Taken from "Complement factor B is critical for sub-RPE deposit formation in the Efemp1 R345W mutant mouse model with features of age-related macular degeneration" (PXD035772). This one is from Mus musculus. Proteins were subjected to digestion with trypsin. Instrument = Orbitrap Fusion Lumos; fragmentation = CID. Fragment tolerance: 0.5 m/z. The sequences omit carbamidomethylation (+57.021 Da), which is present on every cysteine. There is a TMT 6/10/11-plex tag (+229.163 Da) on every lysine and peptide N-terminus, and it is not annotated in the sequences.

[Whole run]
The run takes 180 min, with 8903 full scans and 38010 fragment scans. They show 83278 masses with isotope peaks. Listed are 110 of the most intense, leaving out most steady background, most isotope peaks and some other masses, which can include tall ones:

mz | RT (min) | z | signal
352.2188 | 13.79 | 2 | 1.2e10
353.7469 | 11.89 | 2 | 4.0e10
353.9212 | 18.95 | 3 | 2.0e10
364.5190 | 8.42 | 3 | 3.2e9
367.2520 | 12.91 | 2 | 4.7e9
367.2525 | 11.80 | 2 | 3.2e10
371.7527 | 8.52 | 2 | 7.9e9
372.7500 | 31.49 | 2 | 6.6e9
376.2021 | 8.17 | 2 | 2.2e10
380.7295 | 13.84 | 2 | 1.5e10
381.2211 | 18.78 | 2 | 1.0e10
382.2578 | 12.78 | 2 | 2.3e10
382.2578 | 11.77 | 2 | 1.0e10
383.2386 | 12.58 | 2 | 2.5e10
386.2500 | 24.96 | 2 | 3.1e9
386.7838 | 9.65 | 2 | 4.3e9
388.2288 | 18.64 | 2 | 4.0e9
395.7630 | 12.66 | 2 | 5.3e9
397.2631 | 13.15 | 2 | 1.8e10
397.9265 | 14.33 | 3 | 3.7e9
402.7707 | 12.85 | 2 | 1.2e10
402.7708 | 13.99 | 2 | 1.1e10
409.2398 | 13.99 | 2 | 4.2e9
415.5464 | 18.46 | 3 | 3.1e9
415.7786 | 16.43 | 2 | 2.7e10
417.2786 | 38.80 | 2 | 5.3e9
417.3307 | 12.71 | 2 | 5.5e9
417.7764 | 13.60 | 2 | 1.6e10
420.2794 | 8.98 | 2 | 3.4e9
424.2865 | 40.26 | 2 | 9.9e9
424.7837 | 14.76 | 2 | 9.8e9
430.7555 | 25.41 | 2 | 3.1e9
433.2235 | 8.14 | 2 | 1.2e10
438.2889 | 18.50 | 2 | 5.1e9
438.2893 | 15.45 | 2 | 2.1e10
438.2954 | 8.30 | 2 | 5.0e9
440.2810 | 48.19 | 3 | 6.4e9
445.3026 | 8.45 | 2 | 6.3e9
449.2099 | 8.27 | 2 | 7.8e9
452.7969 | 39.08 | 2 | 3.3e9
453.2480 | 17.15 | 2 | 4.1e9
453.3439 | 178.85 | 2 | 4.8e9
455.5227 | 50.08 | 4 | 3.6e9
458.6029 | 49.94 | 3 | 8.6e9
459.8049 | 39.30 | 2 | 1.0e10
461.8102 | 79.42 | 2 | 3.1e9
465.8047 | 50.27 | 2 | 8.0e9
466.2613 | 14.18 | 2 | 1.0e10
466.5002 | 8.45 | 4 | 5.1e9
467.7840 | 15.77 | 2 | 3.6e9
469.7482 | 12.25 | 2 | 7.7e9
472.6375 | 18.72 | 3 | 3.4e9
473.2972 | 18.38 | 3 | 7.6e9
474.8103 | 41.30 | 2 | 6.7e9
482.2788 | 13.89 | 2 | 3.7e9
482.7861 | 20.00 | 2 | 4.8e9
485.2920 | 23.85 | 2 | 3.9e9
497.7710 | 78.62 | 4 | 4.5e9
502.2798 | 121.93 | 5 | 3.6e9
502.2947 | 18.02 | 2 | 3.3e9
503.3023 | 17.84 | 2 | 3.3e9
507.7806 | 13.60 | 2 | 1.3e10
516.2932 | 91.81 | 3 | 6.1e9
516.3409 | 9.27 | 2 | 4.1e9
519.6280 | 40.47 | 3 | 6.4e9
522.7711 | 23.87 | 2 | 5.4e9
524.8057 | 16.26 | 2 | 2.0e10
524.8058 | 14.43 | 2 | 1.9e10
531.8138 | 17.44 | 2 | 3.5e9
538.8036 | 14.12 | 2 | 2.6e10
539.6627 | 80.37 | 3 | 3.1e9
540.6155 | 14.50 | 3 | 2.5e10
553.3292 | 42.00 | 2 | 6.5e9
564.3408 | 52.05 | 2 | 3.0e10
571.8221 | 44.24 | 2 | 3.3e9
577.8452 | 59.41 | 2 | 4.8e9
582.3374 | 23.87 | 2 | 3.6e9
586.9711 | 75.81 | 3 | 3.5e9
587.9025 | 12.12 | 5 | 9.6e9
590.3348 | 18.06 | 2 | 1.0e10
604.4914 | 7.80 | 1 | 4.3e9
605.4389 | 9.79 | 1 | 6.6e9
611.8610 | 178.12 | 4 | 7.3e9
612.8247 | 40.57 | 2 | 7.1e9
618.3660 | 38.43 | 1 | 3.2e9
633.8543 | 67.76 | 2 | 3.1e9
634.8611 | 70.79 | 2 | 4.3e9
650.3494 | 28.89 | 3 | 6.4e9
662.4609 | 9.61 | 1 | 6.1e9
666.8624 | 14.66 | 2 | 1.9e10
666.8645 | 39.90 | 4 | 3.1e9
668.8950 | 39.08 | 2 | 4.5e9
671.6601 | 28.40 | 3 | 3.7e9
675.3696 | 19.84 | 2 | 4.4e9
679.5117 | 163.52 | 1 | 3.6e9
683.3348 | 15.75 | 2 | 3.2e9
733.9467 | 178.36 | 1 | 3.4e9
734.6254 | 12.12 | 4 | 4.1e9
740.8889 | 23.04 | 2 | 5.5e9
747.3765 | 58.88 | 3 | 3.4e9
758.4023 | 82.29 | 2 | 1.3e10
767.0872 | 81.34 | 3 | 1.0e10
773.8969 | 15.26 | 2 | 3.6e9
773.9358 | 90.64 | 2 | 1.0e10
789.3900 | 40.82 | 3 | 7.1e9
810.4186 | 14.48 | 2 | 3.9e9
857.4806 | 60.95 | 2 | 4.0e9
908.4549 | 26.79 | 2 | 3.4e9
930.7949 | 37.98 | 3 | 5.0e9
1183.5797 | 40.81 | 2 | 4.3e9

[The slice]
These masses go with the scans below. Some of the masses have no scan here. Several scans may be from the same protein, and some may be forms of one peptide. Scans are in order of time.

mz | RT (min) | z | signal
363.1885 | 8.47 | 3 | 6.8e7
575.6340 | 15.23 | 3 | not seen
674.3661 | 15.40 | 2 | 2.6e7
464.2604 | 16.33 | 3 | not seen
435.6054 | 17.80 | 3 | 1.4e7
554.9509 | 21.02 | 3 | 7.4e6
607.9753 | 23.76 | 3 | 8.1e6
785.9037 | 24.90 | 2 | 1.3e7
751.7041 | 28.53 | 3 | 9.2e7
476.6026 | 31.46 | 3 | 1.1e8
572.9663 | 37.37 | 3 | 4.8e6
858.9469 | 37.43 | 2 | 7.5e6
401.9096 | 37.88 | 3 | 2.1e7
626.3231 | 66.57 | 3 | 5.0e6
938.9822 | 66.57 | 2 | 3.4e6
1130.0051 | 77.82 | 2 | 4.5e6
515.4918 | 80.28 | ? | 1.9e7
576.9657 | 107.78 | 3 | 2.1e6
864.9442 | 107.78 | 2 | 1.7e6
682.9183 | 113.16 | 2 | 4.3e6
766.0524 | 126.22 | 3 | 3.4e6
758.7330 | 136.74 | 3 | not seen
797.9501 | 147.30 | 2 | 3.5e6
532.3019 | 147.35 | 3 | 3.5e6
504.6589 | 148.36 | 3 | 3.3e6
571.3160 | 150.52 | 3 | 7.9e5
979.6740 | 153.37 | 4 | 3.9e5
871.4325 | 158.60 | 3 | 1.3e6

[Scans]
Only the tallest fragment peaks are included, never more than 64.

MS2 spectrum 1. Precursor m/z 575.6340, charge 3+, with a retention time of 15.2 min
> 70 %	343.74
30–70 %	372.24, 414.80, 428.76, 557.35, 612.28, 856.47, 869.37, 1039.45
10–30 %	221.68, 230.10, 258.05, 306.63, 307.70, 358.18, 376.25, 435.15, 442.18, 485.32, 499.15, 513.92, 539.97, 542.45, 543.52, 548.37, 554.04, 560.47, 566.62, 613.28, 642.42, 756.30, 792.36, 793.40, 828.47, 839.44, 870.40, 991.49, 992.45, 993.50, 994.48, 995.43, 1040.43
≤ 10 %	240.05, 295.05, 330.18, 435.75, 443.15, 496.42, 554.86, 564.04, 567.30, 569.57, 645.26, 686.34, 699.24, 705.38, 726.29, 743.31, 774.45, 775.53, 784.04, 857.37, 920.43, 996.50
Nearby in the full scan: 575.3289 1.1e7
Peak labels:
ion	m/z
y(4)++	221.68
y(6)++	306.63
b(4)++	343.74
a(1)+	358.18
b(5)++	372.24
b(6)++	428.76
y(9)++	435.15
y(4)+	442.18
b(7)++	485.32
y(5)+	499.15
b(8)++	513.92
b(9)-H2O++	548.37
b(9)++	557.35
y(6)+	612.28
y(6)+ 13C	613.28
b(11)++	642.42
b(4)+	686.34
y(7)+	699.24
b(5)-NH3+	726.29
b(5)+	743.31
y(8)+	756.30
a(6)+	828.47
b(6)-NH3+	839.44
b(6)+	856.47
b(6)+ 13C	857.37
y(9)+	869.37
y(9)+ 13C	870.40
y(11)+	1039.45
y(11)+ 13C	1040.43
Candidate: RGQDGIP[Oxidation]GSP[Oxidation]GPP[Oxidation]GR, probability 70% or other, probability 30%

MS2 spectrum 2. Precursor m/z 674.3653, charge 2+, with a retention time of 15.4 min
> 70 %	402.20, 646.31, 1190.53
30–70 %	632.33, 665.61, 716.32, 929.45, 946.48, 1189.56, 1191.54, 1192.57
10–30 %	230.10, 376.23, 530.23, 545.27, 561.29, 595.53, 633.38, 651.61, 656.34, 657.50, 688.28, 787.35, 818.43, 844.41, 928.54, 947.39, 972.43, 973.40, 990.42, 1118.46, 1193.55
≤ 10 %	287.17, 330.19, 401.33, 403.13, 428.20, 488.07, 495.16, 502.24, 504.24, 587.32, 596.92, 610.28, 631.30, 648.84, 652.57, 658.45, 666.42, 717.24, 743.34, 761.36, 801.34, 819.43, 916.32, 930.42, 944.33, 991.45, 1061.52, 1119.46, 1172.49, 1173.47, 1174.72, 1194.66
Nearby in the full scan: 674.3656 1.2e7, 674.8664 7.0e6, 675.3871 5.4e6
Peak labels:
ion	m/z
b(1)+	287.17
y(1)+	376.23
b(2)+	402.20
b(2)+ 13C	403.13
a(3)+	502.24
y(2)+	504.24
b(3)+	530.23
y(3)+	561.29
b(4)+	587.32
y(4)+	632.33
y(4)+ 13C	633.38
parent-H2O++	665.61
a(5)+	688.28
b(5)+	716.32
b(5)+ 13C	717.24
y(5)-H2O+	743.34
y(5)+	761.36
b(6)+	787.35
y(6)-NH3+	801.34
y(6)+	818.43
y(6)+ 13C	819.43
b(7)+	844.41
y(7)-H2O+	928.54
y(7)-NH3+	929.45
y(7)-NH3+ 13C	930.42
y(7)+	946.48
y(7)+ 13C	947.39
b(8)+	972.43
b(8)+ 13C	973.40
y(8)+	1061.52
Candidate: GDQGEAGQK, probability 99%

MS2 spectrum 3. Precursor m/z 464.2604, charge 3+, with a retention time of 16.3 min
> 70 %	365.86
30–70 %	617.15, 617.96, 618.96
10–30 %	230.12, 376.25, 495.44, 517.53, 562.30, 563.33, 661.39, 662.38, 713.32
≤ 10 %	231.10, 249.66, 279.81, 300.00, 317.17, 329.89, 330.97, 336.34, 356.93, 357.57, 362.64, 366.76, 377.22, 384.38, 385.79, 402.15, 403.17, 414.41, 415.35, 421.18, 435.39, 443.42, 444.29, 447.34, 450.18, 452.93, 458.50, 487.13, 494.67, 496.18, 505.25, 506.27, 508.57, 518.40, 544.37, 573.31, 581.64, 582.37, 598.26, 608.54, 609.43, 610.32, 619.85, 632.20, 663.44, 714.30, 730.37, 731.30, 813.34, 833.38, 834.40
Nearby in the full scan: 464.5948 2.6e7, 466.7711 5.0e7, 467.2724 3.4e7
Peak labels:
ion	m/z
b(3)++	279.81
b(5)++	365.86
y(1)+	376.25
y(1)+ 13C	377.22
b(2)+	402.15
b(2)+ 13C	403.17
b(6)++	415.35
parent-H2O+++	458.50
y(7)++	495.44
y(2)+	505.25
y(2)+ 13C	506.27
b(8)++	508.57
y(3)+	562.30
y(4)+	661.39
b(5)-NH3+	713.32
y(6)+	833.38
Candidate: GDRGDVGEK, probability 98%

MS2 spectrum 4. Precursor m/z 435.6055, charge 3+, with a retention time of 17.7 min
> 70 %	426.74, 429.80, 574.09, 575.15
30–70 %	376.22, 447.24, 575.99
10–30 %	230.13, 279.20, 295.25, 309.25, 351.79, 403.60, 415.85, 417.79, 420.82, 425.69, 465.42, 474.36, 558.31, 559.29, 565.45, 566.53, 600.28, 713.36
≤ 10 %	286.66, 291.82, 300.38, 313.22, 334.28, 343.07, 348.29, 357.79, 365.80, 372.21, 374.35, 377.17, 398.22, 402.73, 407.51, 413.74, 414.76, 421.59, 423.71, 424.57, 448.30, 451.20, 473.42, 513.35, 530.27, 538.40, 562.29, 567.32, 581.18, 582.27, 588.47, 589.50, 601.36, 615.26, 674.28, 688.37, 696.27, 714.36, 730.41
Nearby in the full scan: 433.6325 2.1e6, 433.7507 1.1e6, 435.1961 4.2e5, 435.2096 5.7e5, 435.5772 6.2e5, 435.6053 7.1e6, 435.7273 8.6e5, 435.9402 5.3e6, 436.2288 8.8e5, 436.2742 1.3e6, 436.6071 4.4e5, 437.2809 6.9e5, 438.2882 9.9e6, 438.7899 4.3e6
Peak labels:
ion	m/z
b(4)++	309.25
b(5)++	365.80
y(1)+	376.22
y(1)+ 13C	377.17
b(6)-H2O++	420.82
y(2)+	447.24
y(2)+ 13C	448.30
b(7)++	465.42
b(3)+	530.27
y(3)-NH3+	558.31
y(3)-NH3+ 13C	559.29
y(3)+	575.15
y(4)+	688.37
b(5)+	730.41
Candidate: RSGSIQAK, probability 99%

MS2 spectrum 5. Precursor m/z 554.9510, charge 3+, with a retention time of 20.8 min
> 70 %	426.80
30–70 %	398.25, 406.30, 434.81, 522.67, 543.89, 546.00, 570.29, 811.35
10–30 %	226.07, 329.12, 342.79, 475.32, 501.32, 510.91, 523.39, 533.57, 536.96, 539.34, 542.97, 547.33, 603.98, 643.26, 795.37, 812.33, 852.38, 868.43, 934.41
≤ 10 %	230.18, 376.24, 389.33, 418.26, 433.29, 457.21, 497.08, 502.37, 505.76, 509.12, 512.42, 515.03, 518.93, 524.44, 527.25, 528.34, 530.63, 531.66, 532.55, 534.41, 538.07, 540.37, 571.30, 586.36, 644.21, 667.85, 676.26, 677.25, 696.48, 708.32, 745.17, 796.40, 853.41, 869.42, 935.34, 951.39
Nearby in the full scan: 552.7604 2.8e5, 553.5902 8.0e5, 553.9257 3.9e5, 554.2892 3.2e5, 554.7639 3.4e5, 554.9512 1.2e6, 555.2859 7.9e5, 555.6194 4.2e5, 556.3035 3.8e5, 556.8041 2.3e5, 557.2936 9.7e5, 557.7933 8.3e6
Peak labels:
ion	m/z
y(3)+	329.12
y(8)++	406.30
b(7)++	426.80
y(9)++	434.81
y(4)+	457.21
b(8)++	475.32
b(9)++	510.91
b(10)++	539.34
y(11)++	547.33
b(4)+	570.29
b(4)+ 13C	571.30
y(5)+	586.36
b(11)++	603.98
y(6)+	643.26
y(6)+ 13C	644.21
b(12)++	667.85
b(13)++	696.48
b(6)+	795.37
b(6)+ 13C	796.40
y(8)+	811.35
y(8)+ 13C	812.33
b(7)+	852.38
b(7)+ 13C	853.41
y(9)+	868.43
y(9)+ 13C	869.42
Candidate: GP[Oxidation]P[Oxidation]GPQGPAGEQGPR, probability 70% or other, probability 30%

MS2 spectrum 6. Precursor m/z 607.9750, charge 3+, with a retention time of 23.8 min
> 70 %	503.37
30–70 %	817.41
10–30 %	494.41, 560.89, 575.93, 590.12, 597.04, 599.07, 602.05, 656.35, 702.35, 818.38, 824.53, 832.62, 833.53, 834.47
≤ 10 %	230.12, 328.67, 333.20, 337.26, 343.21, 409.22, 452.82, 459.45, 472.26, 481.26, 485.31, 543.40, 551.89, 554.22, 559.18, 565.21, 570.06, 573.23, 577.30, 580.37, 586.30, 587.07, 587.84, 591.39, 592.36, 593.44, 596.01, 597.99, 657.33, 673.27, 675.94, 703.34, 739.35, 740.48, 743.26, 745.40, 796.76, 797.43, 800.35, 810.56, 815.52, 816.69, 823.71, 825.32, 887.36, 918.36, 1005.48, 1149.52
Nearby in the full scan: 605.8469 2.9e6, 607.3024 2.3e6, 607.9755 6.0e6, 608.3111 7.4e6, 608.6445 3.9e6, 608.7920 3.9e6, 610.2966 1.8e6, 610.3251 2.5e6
Peak labels:
ion	m/z
y(3)+	333.20
b(1)+	343.21
y(9)++	452.82
b(2)+	472.26
b(7)-H2O++ or y(10)-H2O++	494.41
y(10)++ or b(7)++	503.37
y(11)++	560.89
b(3)+	573.23
parent-H2O+++	602.05
y(6)-NH3+	656.35
y(6)-NH3+ 13C	657.33
y(6)+	673.27
y(13)++	675.94
b(4)+	702.35
b(4)+ 13C	703.34
y(14)++	740.48
b(12)++	745.40
y(8)+ or b(5)+	817.41
b(14)++	824.53
y(9)-NH3+	887.36
b(6)+	918.36
b(9)+	1149.52
Candidate: LETEDTSGSPSRASR, probability 99%

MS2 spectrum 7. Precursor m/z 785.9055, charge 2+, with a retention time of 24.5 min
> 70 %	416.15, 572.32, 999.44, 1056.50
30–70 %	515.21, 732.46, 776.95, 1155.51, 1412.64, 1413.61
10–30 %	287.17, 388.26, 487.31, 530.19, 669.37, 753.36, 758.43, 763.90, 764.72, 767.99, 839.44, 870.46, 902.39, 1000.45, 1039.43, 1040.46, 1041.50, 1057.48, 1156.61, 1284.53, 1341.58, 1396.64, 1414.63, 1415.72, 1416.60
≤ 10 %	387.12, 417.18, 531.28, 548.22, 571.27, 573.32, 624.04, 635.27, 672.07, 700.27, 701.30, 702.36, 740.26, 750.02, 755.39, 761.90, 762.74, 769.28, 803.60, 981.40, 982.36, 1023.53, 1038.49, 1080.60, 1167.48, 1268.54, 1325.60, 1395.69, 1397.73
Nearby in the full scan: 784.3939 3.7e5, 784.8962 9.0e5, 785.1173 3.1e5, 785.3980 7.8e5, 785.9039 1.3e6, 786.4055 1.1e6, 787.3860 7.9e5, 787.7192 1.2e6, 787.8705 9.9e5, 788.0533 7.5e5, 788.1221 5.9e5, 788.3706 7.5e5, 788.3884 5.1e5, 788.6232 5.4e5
Peak labels:
ion	m/z
b(1)+	287.17
y(4)-NH3+	387.12
a(2)+	388.26
b(2)+	416.15
b(2)+ 13C	417.18
a(3)+	487.31
b(3)+	515.21
y(6)-H2O+	530.19
y(6)+	548.22
b(4)+	572.32
b(4)+ 13C	573.32
y(7)+	635.27
b(5)+	669.37
y(8)+	732.46
parent-H2O++	776.95
b(7)+	839.44
y(10)+	902.39
y(11)-H2O+	981.40
y(11)+	999.44
y(11)+ 13C	1000.45
b(9)+	1023.53
y(12)-H2O+	1038.49
y(12)-NH3+	1039.43
y(12)+	1056.50
y(12)+ 13C	1057.48
b(10)+	1080.60
y(13)+	1155.51
y(13)+ 13C	1156.61
b(11)+	1167.48
b(12)+	1268.54
y(14)+	1284.53
b(13)+	1325.60
b(14)+	1396.64
b(14)+ 13C	1397.73
Candidate: GEVGPP[Oxidation]GPSGSTGAR, probability 75% or other, probability 25%

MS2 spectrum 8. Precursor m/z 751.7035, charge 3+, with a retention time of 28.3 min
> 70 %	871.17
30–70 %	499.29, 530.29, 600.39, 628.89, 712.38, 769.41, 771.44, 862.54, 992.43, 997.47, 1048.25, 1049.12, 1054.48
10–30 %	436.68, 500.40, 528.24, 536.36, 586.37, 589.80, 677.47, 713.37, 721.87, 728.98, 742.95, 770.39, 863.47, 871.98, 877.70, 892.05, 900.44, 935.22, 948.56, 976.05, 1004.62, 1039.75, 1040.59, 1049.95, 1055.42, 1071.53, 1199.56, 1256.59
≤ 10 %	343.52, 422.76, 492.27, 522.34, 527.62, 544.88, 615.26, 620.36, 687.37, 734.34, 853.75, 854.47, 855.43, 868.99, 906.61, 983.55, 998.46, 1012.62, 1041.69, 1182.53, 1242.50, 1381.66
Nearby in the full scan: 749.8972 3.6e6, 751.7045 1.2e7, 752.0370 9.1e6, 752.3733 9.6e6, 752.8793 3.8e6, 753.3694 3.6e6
Peak labels:
ion	m/z
b(6)++	436.68
y(11)++	499.29
y(12)++	527.62
y(6)+	528.24
b(3)+	530.29
b(9)++	536.36
b(10)++	600.39
y(7)+	615.26
b(11)++	628.89
b(12)++	677.47
y(8)+	712.38
y(8)+ 13C	713.37
b(13)-NH3++ or b(13)-H2O++	734.34
b(13)++	742.95
y(9)+	769.41
y(9)+ 13C	770.39
b(14)++	771.44
b(6)-NH3+	855.43
y(19)++	862.54
b(17)++	892.05
y(10)+	900.44
y(21)++	948.56
b(19)++	976.05
b(8)-NH3+	983.55
y(11)+	997.47
y(11)+ 13C	998.46
b(20)++	1004.62
y(12)+	1054.48
y(12)+ 13C	1055.42
b(9)+	1071.53
y(13)+	1182.53
b(10)+	1199.56
b(11)+	1256.59
y(16)+	1381.66
Candidate: QGDRGEAGAQGPMGPSGPAGAR, probability 99%

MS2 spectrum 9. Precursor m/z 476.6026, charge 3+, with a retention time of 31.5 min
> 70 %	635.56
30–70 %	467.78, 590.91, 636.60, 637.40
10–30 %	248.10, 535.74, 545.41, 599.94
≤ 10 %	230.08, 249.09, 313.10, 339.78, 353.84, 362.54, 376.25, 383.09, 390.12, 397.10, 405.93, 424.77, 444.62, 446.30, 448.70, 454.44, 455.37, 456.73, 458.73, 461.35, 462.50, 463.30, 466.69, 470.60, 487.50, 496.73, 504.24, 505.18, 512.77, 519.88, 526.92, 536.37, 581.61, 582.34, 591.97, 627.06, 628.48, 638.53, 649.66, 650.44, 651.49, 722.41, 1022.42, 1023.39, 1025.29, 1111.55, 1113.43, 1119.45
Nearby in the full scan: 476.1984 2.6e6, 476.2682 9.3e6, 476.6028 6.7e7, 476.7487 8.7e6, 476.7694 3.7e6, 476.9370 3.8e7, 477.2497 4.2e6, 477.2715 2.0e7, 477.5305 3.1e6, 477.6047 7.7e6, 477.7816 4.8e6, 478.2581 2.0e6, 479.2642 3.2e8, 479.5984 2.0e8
Peak labels:
ion	m/z
b(2)++	248.10
y(4)++	353.84
y(1)+	376.25
y(6)-H2O++	458.73
y(6)++	467.78
parent-H2O+++	470.60
y(2)+	504.24
y(2)+ 13C	505.18
b(7)++	526.92
y(3)+	635.56
Candidate: YTIDAMQK, probability 90%

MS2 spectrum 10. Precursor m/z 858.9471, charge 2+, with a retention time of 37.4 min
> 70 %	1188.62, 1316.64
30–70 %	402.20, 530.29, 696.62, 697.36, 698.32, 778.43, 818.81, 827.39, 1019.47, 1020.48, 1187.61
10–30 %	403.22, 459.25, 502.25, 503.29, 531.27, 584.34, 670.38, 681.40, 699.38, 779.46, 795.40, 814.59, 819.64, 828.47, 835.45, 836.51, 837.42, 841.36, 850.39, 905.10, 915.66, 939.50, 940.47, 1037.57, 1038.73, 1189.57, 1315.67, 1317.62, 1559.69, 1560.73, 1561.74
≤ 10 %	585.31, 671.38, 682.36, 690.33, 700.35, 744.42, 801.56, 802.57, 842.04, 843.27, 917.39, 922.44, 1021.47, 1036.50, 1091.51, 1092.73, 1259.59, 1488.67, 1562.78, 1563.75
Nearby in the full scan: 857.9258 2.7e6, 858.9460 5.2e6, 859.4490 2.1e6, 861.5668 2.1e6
Peak labels:
ion	m/z
b(2)+	402.20
b(2)+ 13C	403.22
b(3)+	459.25
a(4)+	502.25
b(4)+	530.29
b(4)+ 13C	531.27
y(6)+	584.34
a(6)+	670.38
y(7)+	681.40
y(8)+	778.43
y(8)+ 13C	779.46
b(7)+	795.40
y(9)+	835.45
y(10)+	922.44
b(9)+	939.50
y(11)+	1019.47
b(10)+	1036.50
y(13)+	1187.61
y(15)+	1315.67
Candidate: GDGAPAPSGPPPPGTGR, probability 99%

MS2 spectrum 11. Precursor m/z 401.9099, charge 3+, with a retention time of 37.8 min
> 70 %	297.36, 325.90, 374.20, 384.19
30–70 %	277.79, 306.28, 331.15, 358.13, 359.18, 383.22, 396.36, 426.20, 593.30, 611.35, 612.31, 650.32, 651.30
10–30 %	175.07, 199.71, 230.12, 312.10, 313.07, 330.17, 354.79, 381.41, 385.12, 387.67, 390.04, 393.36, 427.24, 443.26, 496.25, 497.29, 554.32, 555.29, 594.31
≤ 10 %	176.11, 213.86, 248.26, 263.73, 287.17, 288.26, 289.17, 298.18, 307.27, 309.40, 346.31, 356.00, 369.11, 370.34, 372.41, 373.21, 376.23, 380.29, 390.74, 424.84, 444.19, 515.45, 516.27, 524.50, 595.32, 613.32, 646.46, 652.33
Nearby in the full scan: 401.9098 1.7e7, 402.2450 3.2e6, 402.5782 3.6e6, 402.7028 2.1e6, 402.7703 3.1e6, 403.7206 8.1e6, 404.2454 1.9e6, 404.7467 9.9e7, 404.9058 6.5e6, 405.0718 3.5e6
Peak labels:
ion	m/z
y(1)+	175.07
y(5)++	297.36
b(4)++	306.28
y(2)+	312.10
y(6)++	325.90
b(5)++	354.79
y(3)+	383.22
b(2)+	426.20
y(4)+	496.25
b(8)++	515.45
b(3)+	554.32
y(5)+	593.30
b(4)+	611.35
y(6)+	650.32
Candidate: PVQGPLAHR, probability 90% or GPGLPQHLR, probability 5%
The fragments do not clearly separate these candidates.

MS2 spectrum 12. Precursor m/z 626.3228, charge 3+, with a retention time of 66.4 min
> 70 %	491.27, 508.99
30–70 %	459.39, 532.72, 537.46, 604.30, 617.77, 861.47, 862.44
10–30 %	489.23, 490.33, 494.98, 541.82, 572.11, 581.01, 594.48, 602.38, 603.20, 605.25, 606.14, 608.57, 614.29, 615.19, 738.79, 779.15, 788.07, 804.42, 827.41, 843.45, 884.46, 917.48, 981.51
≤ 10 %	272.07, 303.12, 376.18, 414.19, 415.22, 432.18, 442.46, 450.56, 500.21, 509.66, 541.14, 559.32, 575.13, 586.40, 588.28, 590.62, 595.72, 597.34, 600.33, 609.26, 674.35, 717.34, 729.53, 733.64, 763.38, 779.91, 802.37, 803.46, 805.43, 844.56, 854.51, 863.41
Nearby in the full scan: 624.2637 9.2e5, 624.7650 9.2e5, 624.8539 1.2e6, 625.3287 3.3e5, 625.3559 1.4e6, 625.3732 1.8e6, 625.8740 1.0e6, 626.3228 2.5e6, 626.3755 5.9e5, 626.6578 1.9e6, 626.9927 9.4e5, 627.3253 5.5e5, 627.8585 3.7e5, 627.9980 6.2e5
Peak labels:
ion	m/z
y(2)+	303.12
b(7)++	459.39
y(4)+	489.23
b(8)++	508.99
b(9)++	537.46
b(10)++	581.01
y(11)++	602.38
b(4)+	603.20
y(5)+	604.30
b(5)+	674.35
y(6)+	717.34
b(13)-H2O++	729.53
b(14)++	788.07
b(6)+	802.37
y(7)+	804.42
y(7)+ 13C	805.43
y(8)+	861.47
b(7)+	917.48
Candidate: GQTSAQDVGSLDSVQR, probability 99%

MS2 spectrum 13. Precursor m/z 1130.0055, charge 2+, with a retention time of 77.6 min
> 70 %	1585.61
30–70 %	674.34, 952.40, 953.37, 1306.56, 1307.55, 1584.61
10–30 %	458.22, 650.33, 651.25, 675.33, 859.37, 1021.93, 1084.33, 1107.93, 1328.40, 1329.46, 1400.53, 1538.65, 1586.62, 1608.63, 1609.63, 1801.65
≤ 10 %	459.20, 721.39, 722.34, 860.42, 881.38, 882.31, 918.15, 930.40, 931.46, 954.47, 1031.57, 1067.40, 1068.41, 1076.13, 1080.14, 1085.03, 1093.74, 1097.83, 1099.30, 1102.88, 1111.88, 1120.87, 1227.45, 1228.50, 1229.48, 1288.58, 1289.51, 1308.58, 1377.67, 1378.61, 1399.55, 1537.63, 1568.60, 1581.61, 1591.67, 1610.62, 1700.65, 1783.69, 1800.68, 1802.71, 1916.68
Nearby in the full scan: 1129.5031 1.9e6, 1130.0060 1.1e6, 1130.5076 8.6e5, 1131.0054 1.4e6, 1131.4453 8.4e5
Peak labels: -
Candidate: no confident match

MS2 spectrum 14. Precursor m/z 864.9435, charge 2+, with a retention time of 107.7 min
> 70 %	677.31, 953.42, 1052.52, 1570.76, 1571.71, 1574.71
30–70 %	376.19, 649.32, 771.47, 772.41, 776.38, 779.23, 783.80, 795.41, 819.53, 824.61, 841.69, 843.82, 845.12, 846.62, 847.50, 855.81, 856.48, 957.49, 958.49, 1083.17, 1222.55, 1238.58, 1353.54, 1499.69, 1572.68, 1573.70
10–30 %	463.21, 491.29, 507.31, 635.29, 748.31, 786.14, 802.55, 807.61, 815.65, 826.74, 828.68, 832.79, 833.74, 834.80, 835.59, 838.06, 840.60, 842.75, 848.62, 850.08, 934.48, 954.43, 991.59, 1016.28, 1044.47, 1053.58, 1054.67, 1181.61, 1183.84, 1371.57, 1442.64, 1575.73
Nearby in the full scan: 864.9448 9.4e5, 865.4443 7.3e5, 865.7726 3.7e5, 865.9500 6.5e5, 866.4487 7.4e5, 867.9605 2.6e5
Peak labels:
ion	m/z
y(1)+	376.19
a(3)+	463.21
b(3)+	491.29
y(2)+	507.31
y(3)+	635.29
a(5)+	649.32
b(5)+	677.31
b(6)+	776.38
y(4)+	795.41
parent-H2O++	855.81
b(8)+	934.48
y(6)+	953.42
y(6)+ 13C	954.43
y(7)+	1052.52
y(7)+ 13C	1053.58
y(8)+	1181.61
b(10)+	1222.55
y(9)+	1238.58
b(11)+	1353.54
y(11)+	1442.64
Candidate: GGFGEVSACQMK, probability 99%

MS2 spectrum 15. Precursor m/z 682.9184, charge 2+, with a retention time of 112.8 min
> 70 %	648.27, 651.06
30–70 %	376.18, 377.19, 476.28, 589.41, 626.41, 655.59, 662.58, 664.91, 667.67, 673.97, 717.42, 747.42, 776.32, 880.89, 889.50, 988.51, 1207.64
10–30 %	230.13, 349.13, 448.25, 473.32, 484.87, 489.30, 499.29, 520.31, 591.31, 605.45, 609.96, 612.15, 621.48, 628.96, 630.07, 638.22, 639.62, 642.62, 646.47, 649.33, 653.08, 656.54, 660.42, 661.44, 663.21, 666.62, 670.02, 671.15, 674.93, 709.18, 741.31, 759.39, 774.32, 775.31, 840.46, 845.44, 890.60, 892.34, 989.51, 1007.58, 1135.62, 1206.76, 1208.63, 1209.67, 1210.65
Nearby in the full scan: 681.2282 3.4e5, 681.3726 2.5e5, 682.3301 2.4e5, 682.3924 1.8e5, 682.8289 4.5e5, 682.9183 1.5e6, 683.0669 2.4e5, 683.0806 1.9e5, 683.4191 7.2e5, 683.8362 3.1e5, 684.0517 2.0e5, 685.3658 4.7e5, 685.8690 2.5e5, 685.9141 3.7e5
Peak labels:
ion	m/z
a(1)+	349.13
y(1)+	376.18
b(1)+	377.19
a(2)+	448.25
b(2)+	476.28
y(3)+	520.31
b(3)+	589.41
y(4)+	591.31
y(5)+	648.27
y(5)+ 13C	649.33
parent-H2O++	673.97
b(4)+	717.42
y(6)-NH3+	759.39
b(5)+	774.32
y(6)+	776.32
b(6)+	845.44
y(7)+	889.50
y(7)+ 13C	890.60
y(8)+	988.51
Candidate: FVIQGAGSK, probability 99%

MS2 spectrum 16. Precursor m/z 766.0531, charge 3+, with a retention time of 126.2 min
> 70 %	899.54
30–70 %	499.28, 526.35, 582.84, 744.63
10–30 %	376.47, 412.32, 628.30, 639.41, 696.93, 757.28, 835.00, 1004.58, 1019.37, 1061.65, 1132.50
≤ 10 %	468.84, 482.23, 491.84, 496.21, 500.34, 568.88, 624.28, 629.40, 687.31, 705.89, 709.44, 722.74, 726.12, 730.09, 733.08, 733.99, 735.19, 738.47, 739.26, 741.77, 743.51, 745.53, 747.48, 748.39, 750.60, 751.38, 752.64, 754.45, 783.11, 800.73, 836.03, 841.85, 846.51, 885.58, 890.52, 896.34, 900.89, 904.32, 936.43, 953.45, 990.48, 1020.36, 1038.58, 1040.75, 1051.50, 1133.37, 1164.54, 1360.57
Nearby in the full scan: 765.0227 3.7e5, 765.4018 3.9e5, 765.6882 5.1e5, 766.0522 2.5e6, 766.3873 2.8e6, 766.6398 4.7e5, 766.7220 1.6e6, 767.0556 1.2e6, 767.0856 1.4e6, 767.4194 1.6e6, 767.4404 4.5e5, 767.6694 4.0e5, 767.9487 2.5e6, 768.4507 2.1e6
Peak labels:
ion	m/z
b(4)++	376.47
b(5)++	412.32
b(6)++	468.84
y(4)-NH3+	482.23
b(2)+	496.21
y(4)+	499.28
y(4)+ 13C	500.34
b(7)++	526.35
b(8)++	582.84
b(3)+	624.28
y(5)+	628.30
y(5)+ 13C	629.40
b(9)++	639.41
b(10)++	696.93
y(6)+	757.28
b(12)++	835.00
b(13)-H2O++	890.52
b(13)++	899.54
y(15)++	900.89
y(7)+	904.32
b(6)+	936.43
b(15)++	1004.58
y(8)+	1019.37
y(8)+ 13C	1020.36
b(7)+	1051.50
b(16)++	1061.65
y(9)+	1132.50
y(9)+ 13C	1133.37
b(8)+	1164.54
y(11)+	1360.57
Candidate: EHQQALDILDM[Oxidation]EEPINR, probability 99%

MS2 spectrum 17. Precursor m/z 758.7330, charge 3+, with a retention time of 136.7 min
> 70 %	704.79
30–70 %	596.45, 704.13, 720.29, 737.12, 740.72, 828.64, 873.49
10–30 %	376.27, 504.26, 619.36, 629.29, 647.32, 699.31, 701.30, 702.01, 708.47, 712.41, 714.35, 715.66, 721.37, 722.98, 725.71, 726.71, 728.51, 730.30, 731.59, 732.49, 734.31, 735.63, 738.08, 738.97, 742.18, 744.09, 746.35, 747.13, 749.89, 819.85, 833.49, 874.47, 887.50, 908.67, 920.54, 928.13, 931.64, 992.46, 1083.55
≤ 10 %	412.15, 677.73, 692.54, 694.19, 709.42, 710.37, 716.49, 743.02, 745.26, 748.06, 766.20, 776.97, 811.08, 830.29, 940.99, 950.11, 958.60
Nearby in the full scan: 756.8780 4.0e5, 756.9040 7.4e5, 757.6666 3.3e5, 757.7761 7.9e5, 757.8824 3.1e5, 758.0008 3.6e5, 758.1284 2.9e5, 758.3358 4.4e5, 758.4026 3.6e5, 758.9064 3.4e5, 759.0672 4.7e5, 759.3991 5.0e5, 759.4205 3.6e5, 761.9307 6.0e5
Peak labels:
ion	m/z
y(1)+	376.27
y(2)+	504.26
b(9)++	596.45
y(3)+	619.36
b(4)-H2O+	629.29
b(4)+	647.32
b(10)++	677.73
y(10)++	701.30
y(4)+	720.29
b(13)++	828.64
y(5)+	833.49
b(6)+	873.49
b(6)+ 13C	874.47
y(6)+	920.54
y(7)+	1083.55
Candidate: M[Oxidation]AAQIIGNM[Oxidation]YSLTDQK, probability 99%

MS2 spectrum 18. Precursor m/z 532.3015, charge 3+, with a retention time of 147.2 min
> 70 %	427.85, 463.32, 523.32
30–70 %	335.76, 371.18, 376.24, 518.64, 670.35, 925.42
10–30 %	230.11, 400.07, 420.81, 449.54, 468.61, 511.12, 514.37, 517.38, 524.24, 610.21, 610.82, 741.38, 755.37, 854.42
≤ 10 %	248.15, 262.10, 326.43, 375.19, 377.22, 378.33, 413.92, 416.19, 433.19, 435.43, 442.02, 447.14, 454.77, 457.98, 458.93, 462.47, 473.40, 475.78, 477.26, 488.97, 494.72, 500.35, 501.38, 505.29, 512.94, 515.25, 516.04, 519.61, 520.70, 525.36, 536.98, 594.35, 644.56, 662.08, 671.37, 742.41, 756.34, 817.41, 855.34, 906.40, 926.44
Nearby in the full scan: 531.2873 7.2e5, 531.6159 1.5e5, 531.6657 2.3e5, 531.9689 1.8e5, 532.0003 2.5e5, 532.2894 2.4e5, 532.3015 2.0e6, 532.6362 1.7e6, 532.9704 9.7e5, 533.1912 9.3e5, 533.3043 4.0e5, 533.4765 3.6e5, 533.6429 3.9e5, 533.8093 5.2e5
Peak labels:
ion	m/z
y(2)++	262.10
y(3)++	335.76
y(4)++	371.18
y(1)+	376.24
y(1)+ 13C	377.22
b(2)+	416.19
y(5)++	420.81
b(6)++	427.85
b(7)++	463.32
a(3)+	501.38
y(2)-H2O+	505.29
y(2)+	523.32
y(2)+ 13C	524.24
b(9)++	610.21
y(3)+	670.35
y(3)+ 13C	671.37
y(4)+	741.38
y(4)+ 13C	742.41
b(5)+	755.37
b(5)+ 13C	756.34
b(6)+	854.42
b(6)+ 13C	855.34
b(7)+	925.42
b(7)+ 13C	926.44
Candidate: GEIPEVAFM[Oxidation]K, probability 99%

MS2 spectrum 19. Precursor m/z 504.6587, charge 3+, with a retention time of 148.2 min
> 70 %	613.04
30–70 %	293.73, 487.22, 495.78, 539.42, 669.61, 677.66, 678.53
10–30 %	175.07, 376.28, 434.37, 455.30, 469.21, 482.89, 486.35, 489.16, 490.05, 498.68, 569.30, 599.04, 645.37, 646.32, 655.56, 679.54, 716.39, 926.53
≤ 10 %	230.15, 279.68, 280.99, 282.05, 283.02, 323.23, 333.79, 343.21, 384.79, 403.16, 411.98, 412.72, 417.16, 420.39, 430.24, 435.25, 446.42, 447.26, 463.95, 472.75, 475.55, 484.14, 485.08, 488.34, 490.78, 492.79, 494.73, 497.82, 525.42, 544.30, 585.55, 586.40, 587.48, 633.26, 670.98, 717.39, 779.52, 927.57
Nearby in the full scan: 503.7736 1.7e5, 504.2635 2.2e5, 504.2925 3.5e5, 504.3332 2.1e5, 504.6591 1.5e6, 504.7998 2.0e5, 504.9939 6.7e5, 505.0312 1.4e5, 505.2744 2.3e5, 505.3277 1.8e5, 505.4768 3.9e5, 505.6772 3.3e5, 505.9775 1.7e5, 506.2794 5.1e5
Peak labels:
ion	m/z
y(1)+	175.07
b(3)++	293.73
y(5)++	323.23
b(1)+	343.21
y(3)-H2O+	417.16
b(2)+	430.24
b(6)++	434.37
y(8)++	463.95
b(7)++	482.89
parent-H2O+++	498.68
b(8)++	539.42
b(3)-NH3+	569.30
y(10)++	585.55
b(9)++	613.04
y(5)+	645.37
y(5)+ 13C	646.32
b(10)++	669.61
y(6)+	716.39
y(6)+ 13C	717.39
y(8)+	926.53
y(8)+ 13C	927.57
Candidate: ISRPIAPIFIR, probability 99%

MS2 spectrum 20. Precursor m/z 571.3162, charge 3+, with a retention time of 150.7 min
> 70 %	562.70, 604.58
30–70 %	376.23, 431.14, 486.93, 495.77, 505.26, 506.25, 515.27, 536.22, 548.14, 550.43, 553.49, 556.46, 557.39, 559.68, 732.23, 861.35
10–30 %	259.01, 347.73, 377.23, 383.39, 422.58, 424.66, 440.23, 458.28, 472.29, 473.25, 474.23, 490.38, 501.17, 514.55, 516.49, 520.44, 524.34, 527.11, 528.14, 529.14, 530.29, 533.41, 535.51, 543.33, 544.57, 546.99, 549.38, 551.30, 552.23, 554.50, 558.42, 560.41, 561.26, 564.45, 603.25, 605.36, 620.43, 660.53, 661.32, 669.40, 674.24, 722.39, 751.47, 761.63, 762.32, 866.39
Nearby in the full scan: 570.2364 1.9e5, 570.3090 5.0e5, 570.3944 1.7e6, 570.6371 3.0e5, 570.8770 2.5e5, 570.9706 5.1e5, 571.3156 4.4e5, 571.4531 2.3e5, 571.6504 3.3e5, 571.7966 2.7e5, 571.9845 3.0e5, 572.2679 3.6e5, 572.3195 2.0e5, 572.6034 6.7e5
Peak labels:
ion	m/z
y(1)+	376.23
y(1)+ 13C	377.23
y(5)++	431.14
b(2)-H2O+	458.28
y(6)++	495.77
y(2)+	505.26
b(7)++	548.14
b(8)++	604.58
b(4)+	722.39
y(4)+	732.23
y(5)+	861.35
Candidate: VM[Oxidation]VFEENLEK, probability 95%

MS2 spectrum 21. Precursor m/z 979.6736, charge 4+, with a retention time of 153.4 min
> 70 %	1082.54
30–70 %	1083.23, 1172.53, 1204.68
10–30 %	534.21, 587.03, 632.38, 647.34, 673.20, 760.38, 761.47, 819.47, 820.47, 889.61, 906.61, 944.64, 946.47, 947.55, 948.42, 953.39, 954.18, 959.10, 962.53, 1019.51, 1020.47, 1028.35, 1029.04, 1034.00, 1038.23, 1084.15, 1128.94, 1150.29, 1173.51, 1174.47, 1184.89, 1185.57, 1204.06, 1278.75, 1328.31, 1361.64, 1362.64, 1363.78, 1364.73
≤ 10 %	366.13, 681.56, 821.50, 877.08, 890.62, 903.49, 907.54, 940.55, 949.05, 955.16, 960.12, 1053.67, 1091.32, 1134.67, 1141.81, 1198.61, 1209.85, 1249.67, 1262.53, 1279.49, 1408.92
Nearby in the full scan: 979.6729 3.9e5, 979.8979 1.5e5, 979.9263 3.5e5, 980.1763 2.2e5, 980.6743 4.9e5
Peak labels:
ion	m/z
y(4)+	534.21
y(10)++	587.03
y(5)+	647.34
y(6)+	760.38
b(5)+	819.47
b(5)+ 13C	820.47
y(8)+	946.47
b(7)+	1019.51
b(16)++	1082.54
y(10)+	1172.53
y(10)+ 13C	1173.51
b(9)+	1262.53
b(10)+	1361.64
b(10)+ 13C	1362.64
b(21)-H2O++	1363.78
Candidate: TCQSLSINEVCQQQCVDGCSCPEGELLDEDR, probability 90%

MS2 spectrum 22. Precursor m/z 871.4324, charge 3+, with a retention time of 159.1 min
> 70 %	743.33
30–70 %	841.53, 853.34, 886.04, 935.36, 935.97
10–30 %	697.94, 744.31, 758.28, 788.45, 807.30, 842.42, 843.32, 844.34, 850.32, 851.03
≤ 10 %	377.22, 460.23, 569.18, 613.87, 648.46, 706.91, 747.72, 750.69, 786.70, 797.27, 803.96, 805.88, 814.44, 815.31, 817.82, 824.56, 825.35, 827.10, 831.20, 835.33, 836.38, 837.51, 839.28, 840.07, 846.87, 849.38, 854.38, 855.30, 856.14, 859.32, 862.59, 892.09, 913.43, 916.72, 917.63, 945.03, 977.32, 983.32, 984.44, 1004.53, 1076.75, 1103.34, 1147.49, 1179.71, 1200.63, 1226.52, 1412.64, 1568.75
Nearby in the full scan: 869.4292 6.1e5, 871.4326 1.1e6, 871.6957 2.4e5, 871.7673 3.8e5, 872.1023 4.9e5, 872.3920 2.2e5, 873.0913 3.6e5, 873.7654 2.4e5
Peak labels:
ion	m/z
b(1)+	377.22
y(4)+	460.23
y(7)+	743.33
y(7)+ 13C	744.31
y(15)-H2O++	758.28
b(5)+	788.45
b(12)-H2O++	805.88
y(8)-NH3+	825.35
b(13)-H2O++	841.53
y(8)+	842.42
b(13)++	850.32
b(14)++	886.04
y(9)+	913.43
b(15)++	935.36
y(12)+	1200.63
b(8)+	1226.52
b(10)+	1412.64
Candidate: FPQSVYQM[Oxidation]SVSEAAVPGEEVGR, probability 90%

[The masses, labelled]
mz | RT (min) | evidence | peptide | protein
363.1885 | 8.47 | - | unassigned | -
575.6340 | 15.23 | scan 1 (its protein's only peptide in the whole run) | RGQDGIP[Oxidation]GSP[Oxidation]GPP[Oxidation]GR (uncertain) | Col4a4, if the peptide is right (rests on one peptide)
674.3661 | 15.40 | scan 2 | GDQGEAGQK | Col2a1
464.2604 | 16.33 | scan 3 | GDRGDVGEK | Col2a1
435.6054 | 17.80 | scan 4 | RSGSIQAK | Nexn
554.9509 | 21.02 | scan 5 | GP[Oxidation]P[Oxidation]GPQGPAGEQGPR (uncertain) | Col2a1, if the peptide is right
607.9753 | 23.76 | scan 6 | LETEDTSGSPSRASR | Lmnb2
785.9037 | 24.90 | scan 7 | GEVGPP[Oxidation]GPSGSTGAR (uncertain) | Col2a1, if the peptide is right
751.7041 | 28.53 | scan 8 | QGDRGEAGAQGPMGPSGPAGAR | Col2a1
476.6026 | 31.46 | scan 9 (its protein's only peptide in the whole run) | YTIDAMQK | Usp36 (rests on one peptide)
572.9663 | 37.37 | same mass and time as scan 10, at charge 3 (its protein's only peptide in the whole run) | GDGAPAPSGPPPPGTGR | Reep1 (rests on one peptide)
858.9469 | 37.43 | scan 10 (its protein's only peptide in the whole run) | GDGAPAPSGPPPPGTGR | Reep1 (rests on one peptide)
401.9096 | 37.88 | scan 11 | PVQGPLAHR | -
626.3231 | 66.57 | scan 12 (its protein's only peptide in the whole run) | GQTSAQDVGSLDSVQR | Eppk1 (rests on one peptide)
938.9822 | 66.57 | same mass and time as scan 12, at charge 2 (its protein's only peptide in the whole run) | GQTSAQDVGSLDSVQR | Eppk1 (rests on one peptide)
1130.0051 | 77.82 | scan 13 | unassigned | -
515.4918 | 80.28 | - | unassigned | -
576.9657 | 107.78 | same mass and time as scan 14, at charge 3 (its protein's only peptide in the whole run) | GGFGEVSACQMK | Grk1 (rests on one peptide)
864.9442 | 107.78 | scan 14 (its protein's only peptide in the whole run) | GGFGEVSACQMK | Grk1 (rests on one peptide)
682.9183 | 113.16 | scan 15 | FVIQGAGSK | Gcn1
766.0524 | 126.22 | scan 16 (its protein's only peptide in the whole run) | EHQQALDILDM[Oxidation]EEPINR | Cdc16 (rests on one peptide)
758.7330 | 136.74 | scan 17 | M[Oxidation]AAQIIGNM[Oxidation]YSLTDQK | Gcn1
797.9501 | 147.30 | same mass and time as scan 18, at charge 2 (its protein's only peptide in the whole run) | GEIPEVAFM[Oxidation]K | Nxf1 (rests on one peptide)
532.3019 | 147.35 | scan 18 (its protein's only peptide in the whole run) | GEIPEVAFM[Oxidation]K | Nxf1 (rests on one peptide)
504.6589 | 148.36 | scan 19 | ISRPIAPIFIR | Vwf
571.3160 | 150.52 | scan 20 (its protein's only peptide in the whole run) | VM[Oxidation]VFEENLEK | Ifi202 (rests on one peptide)
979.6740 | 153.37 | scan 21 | TCQSLSINEVCQQQCVDGCSCPEGELLDEDR | Vwf
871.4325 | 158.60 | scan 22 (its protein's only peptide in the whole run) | FPQSVYQM[Oxidation]SVSEAAVPGEEVGR | Cdh11 (rests on one peptide)

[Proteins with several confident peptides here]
- Scans 2, 3 and 8: 3 peptides of Collagen alpha-1(II) chain (Col2a1, P28481). These scans cover residues 765-773, 849-857 and 1085-1106 of its 1487 residues. Scans 5 and 7 may belong here too.
- Scans 15 and 17: 2 peptides of Stalled ribosome sensor GCN1 (Gcn1, E9PVA8). These scans cover residues 1634-1649 and 2410-2418 of its 2671 residues.
- Scans 19 and 21: 2 peptides of von Willebrand factor (Vwf, Q8CIZ8). These scans cover residues 311-341 and 1642-1652 of its 2813 residues.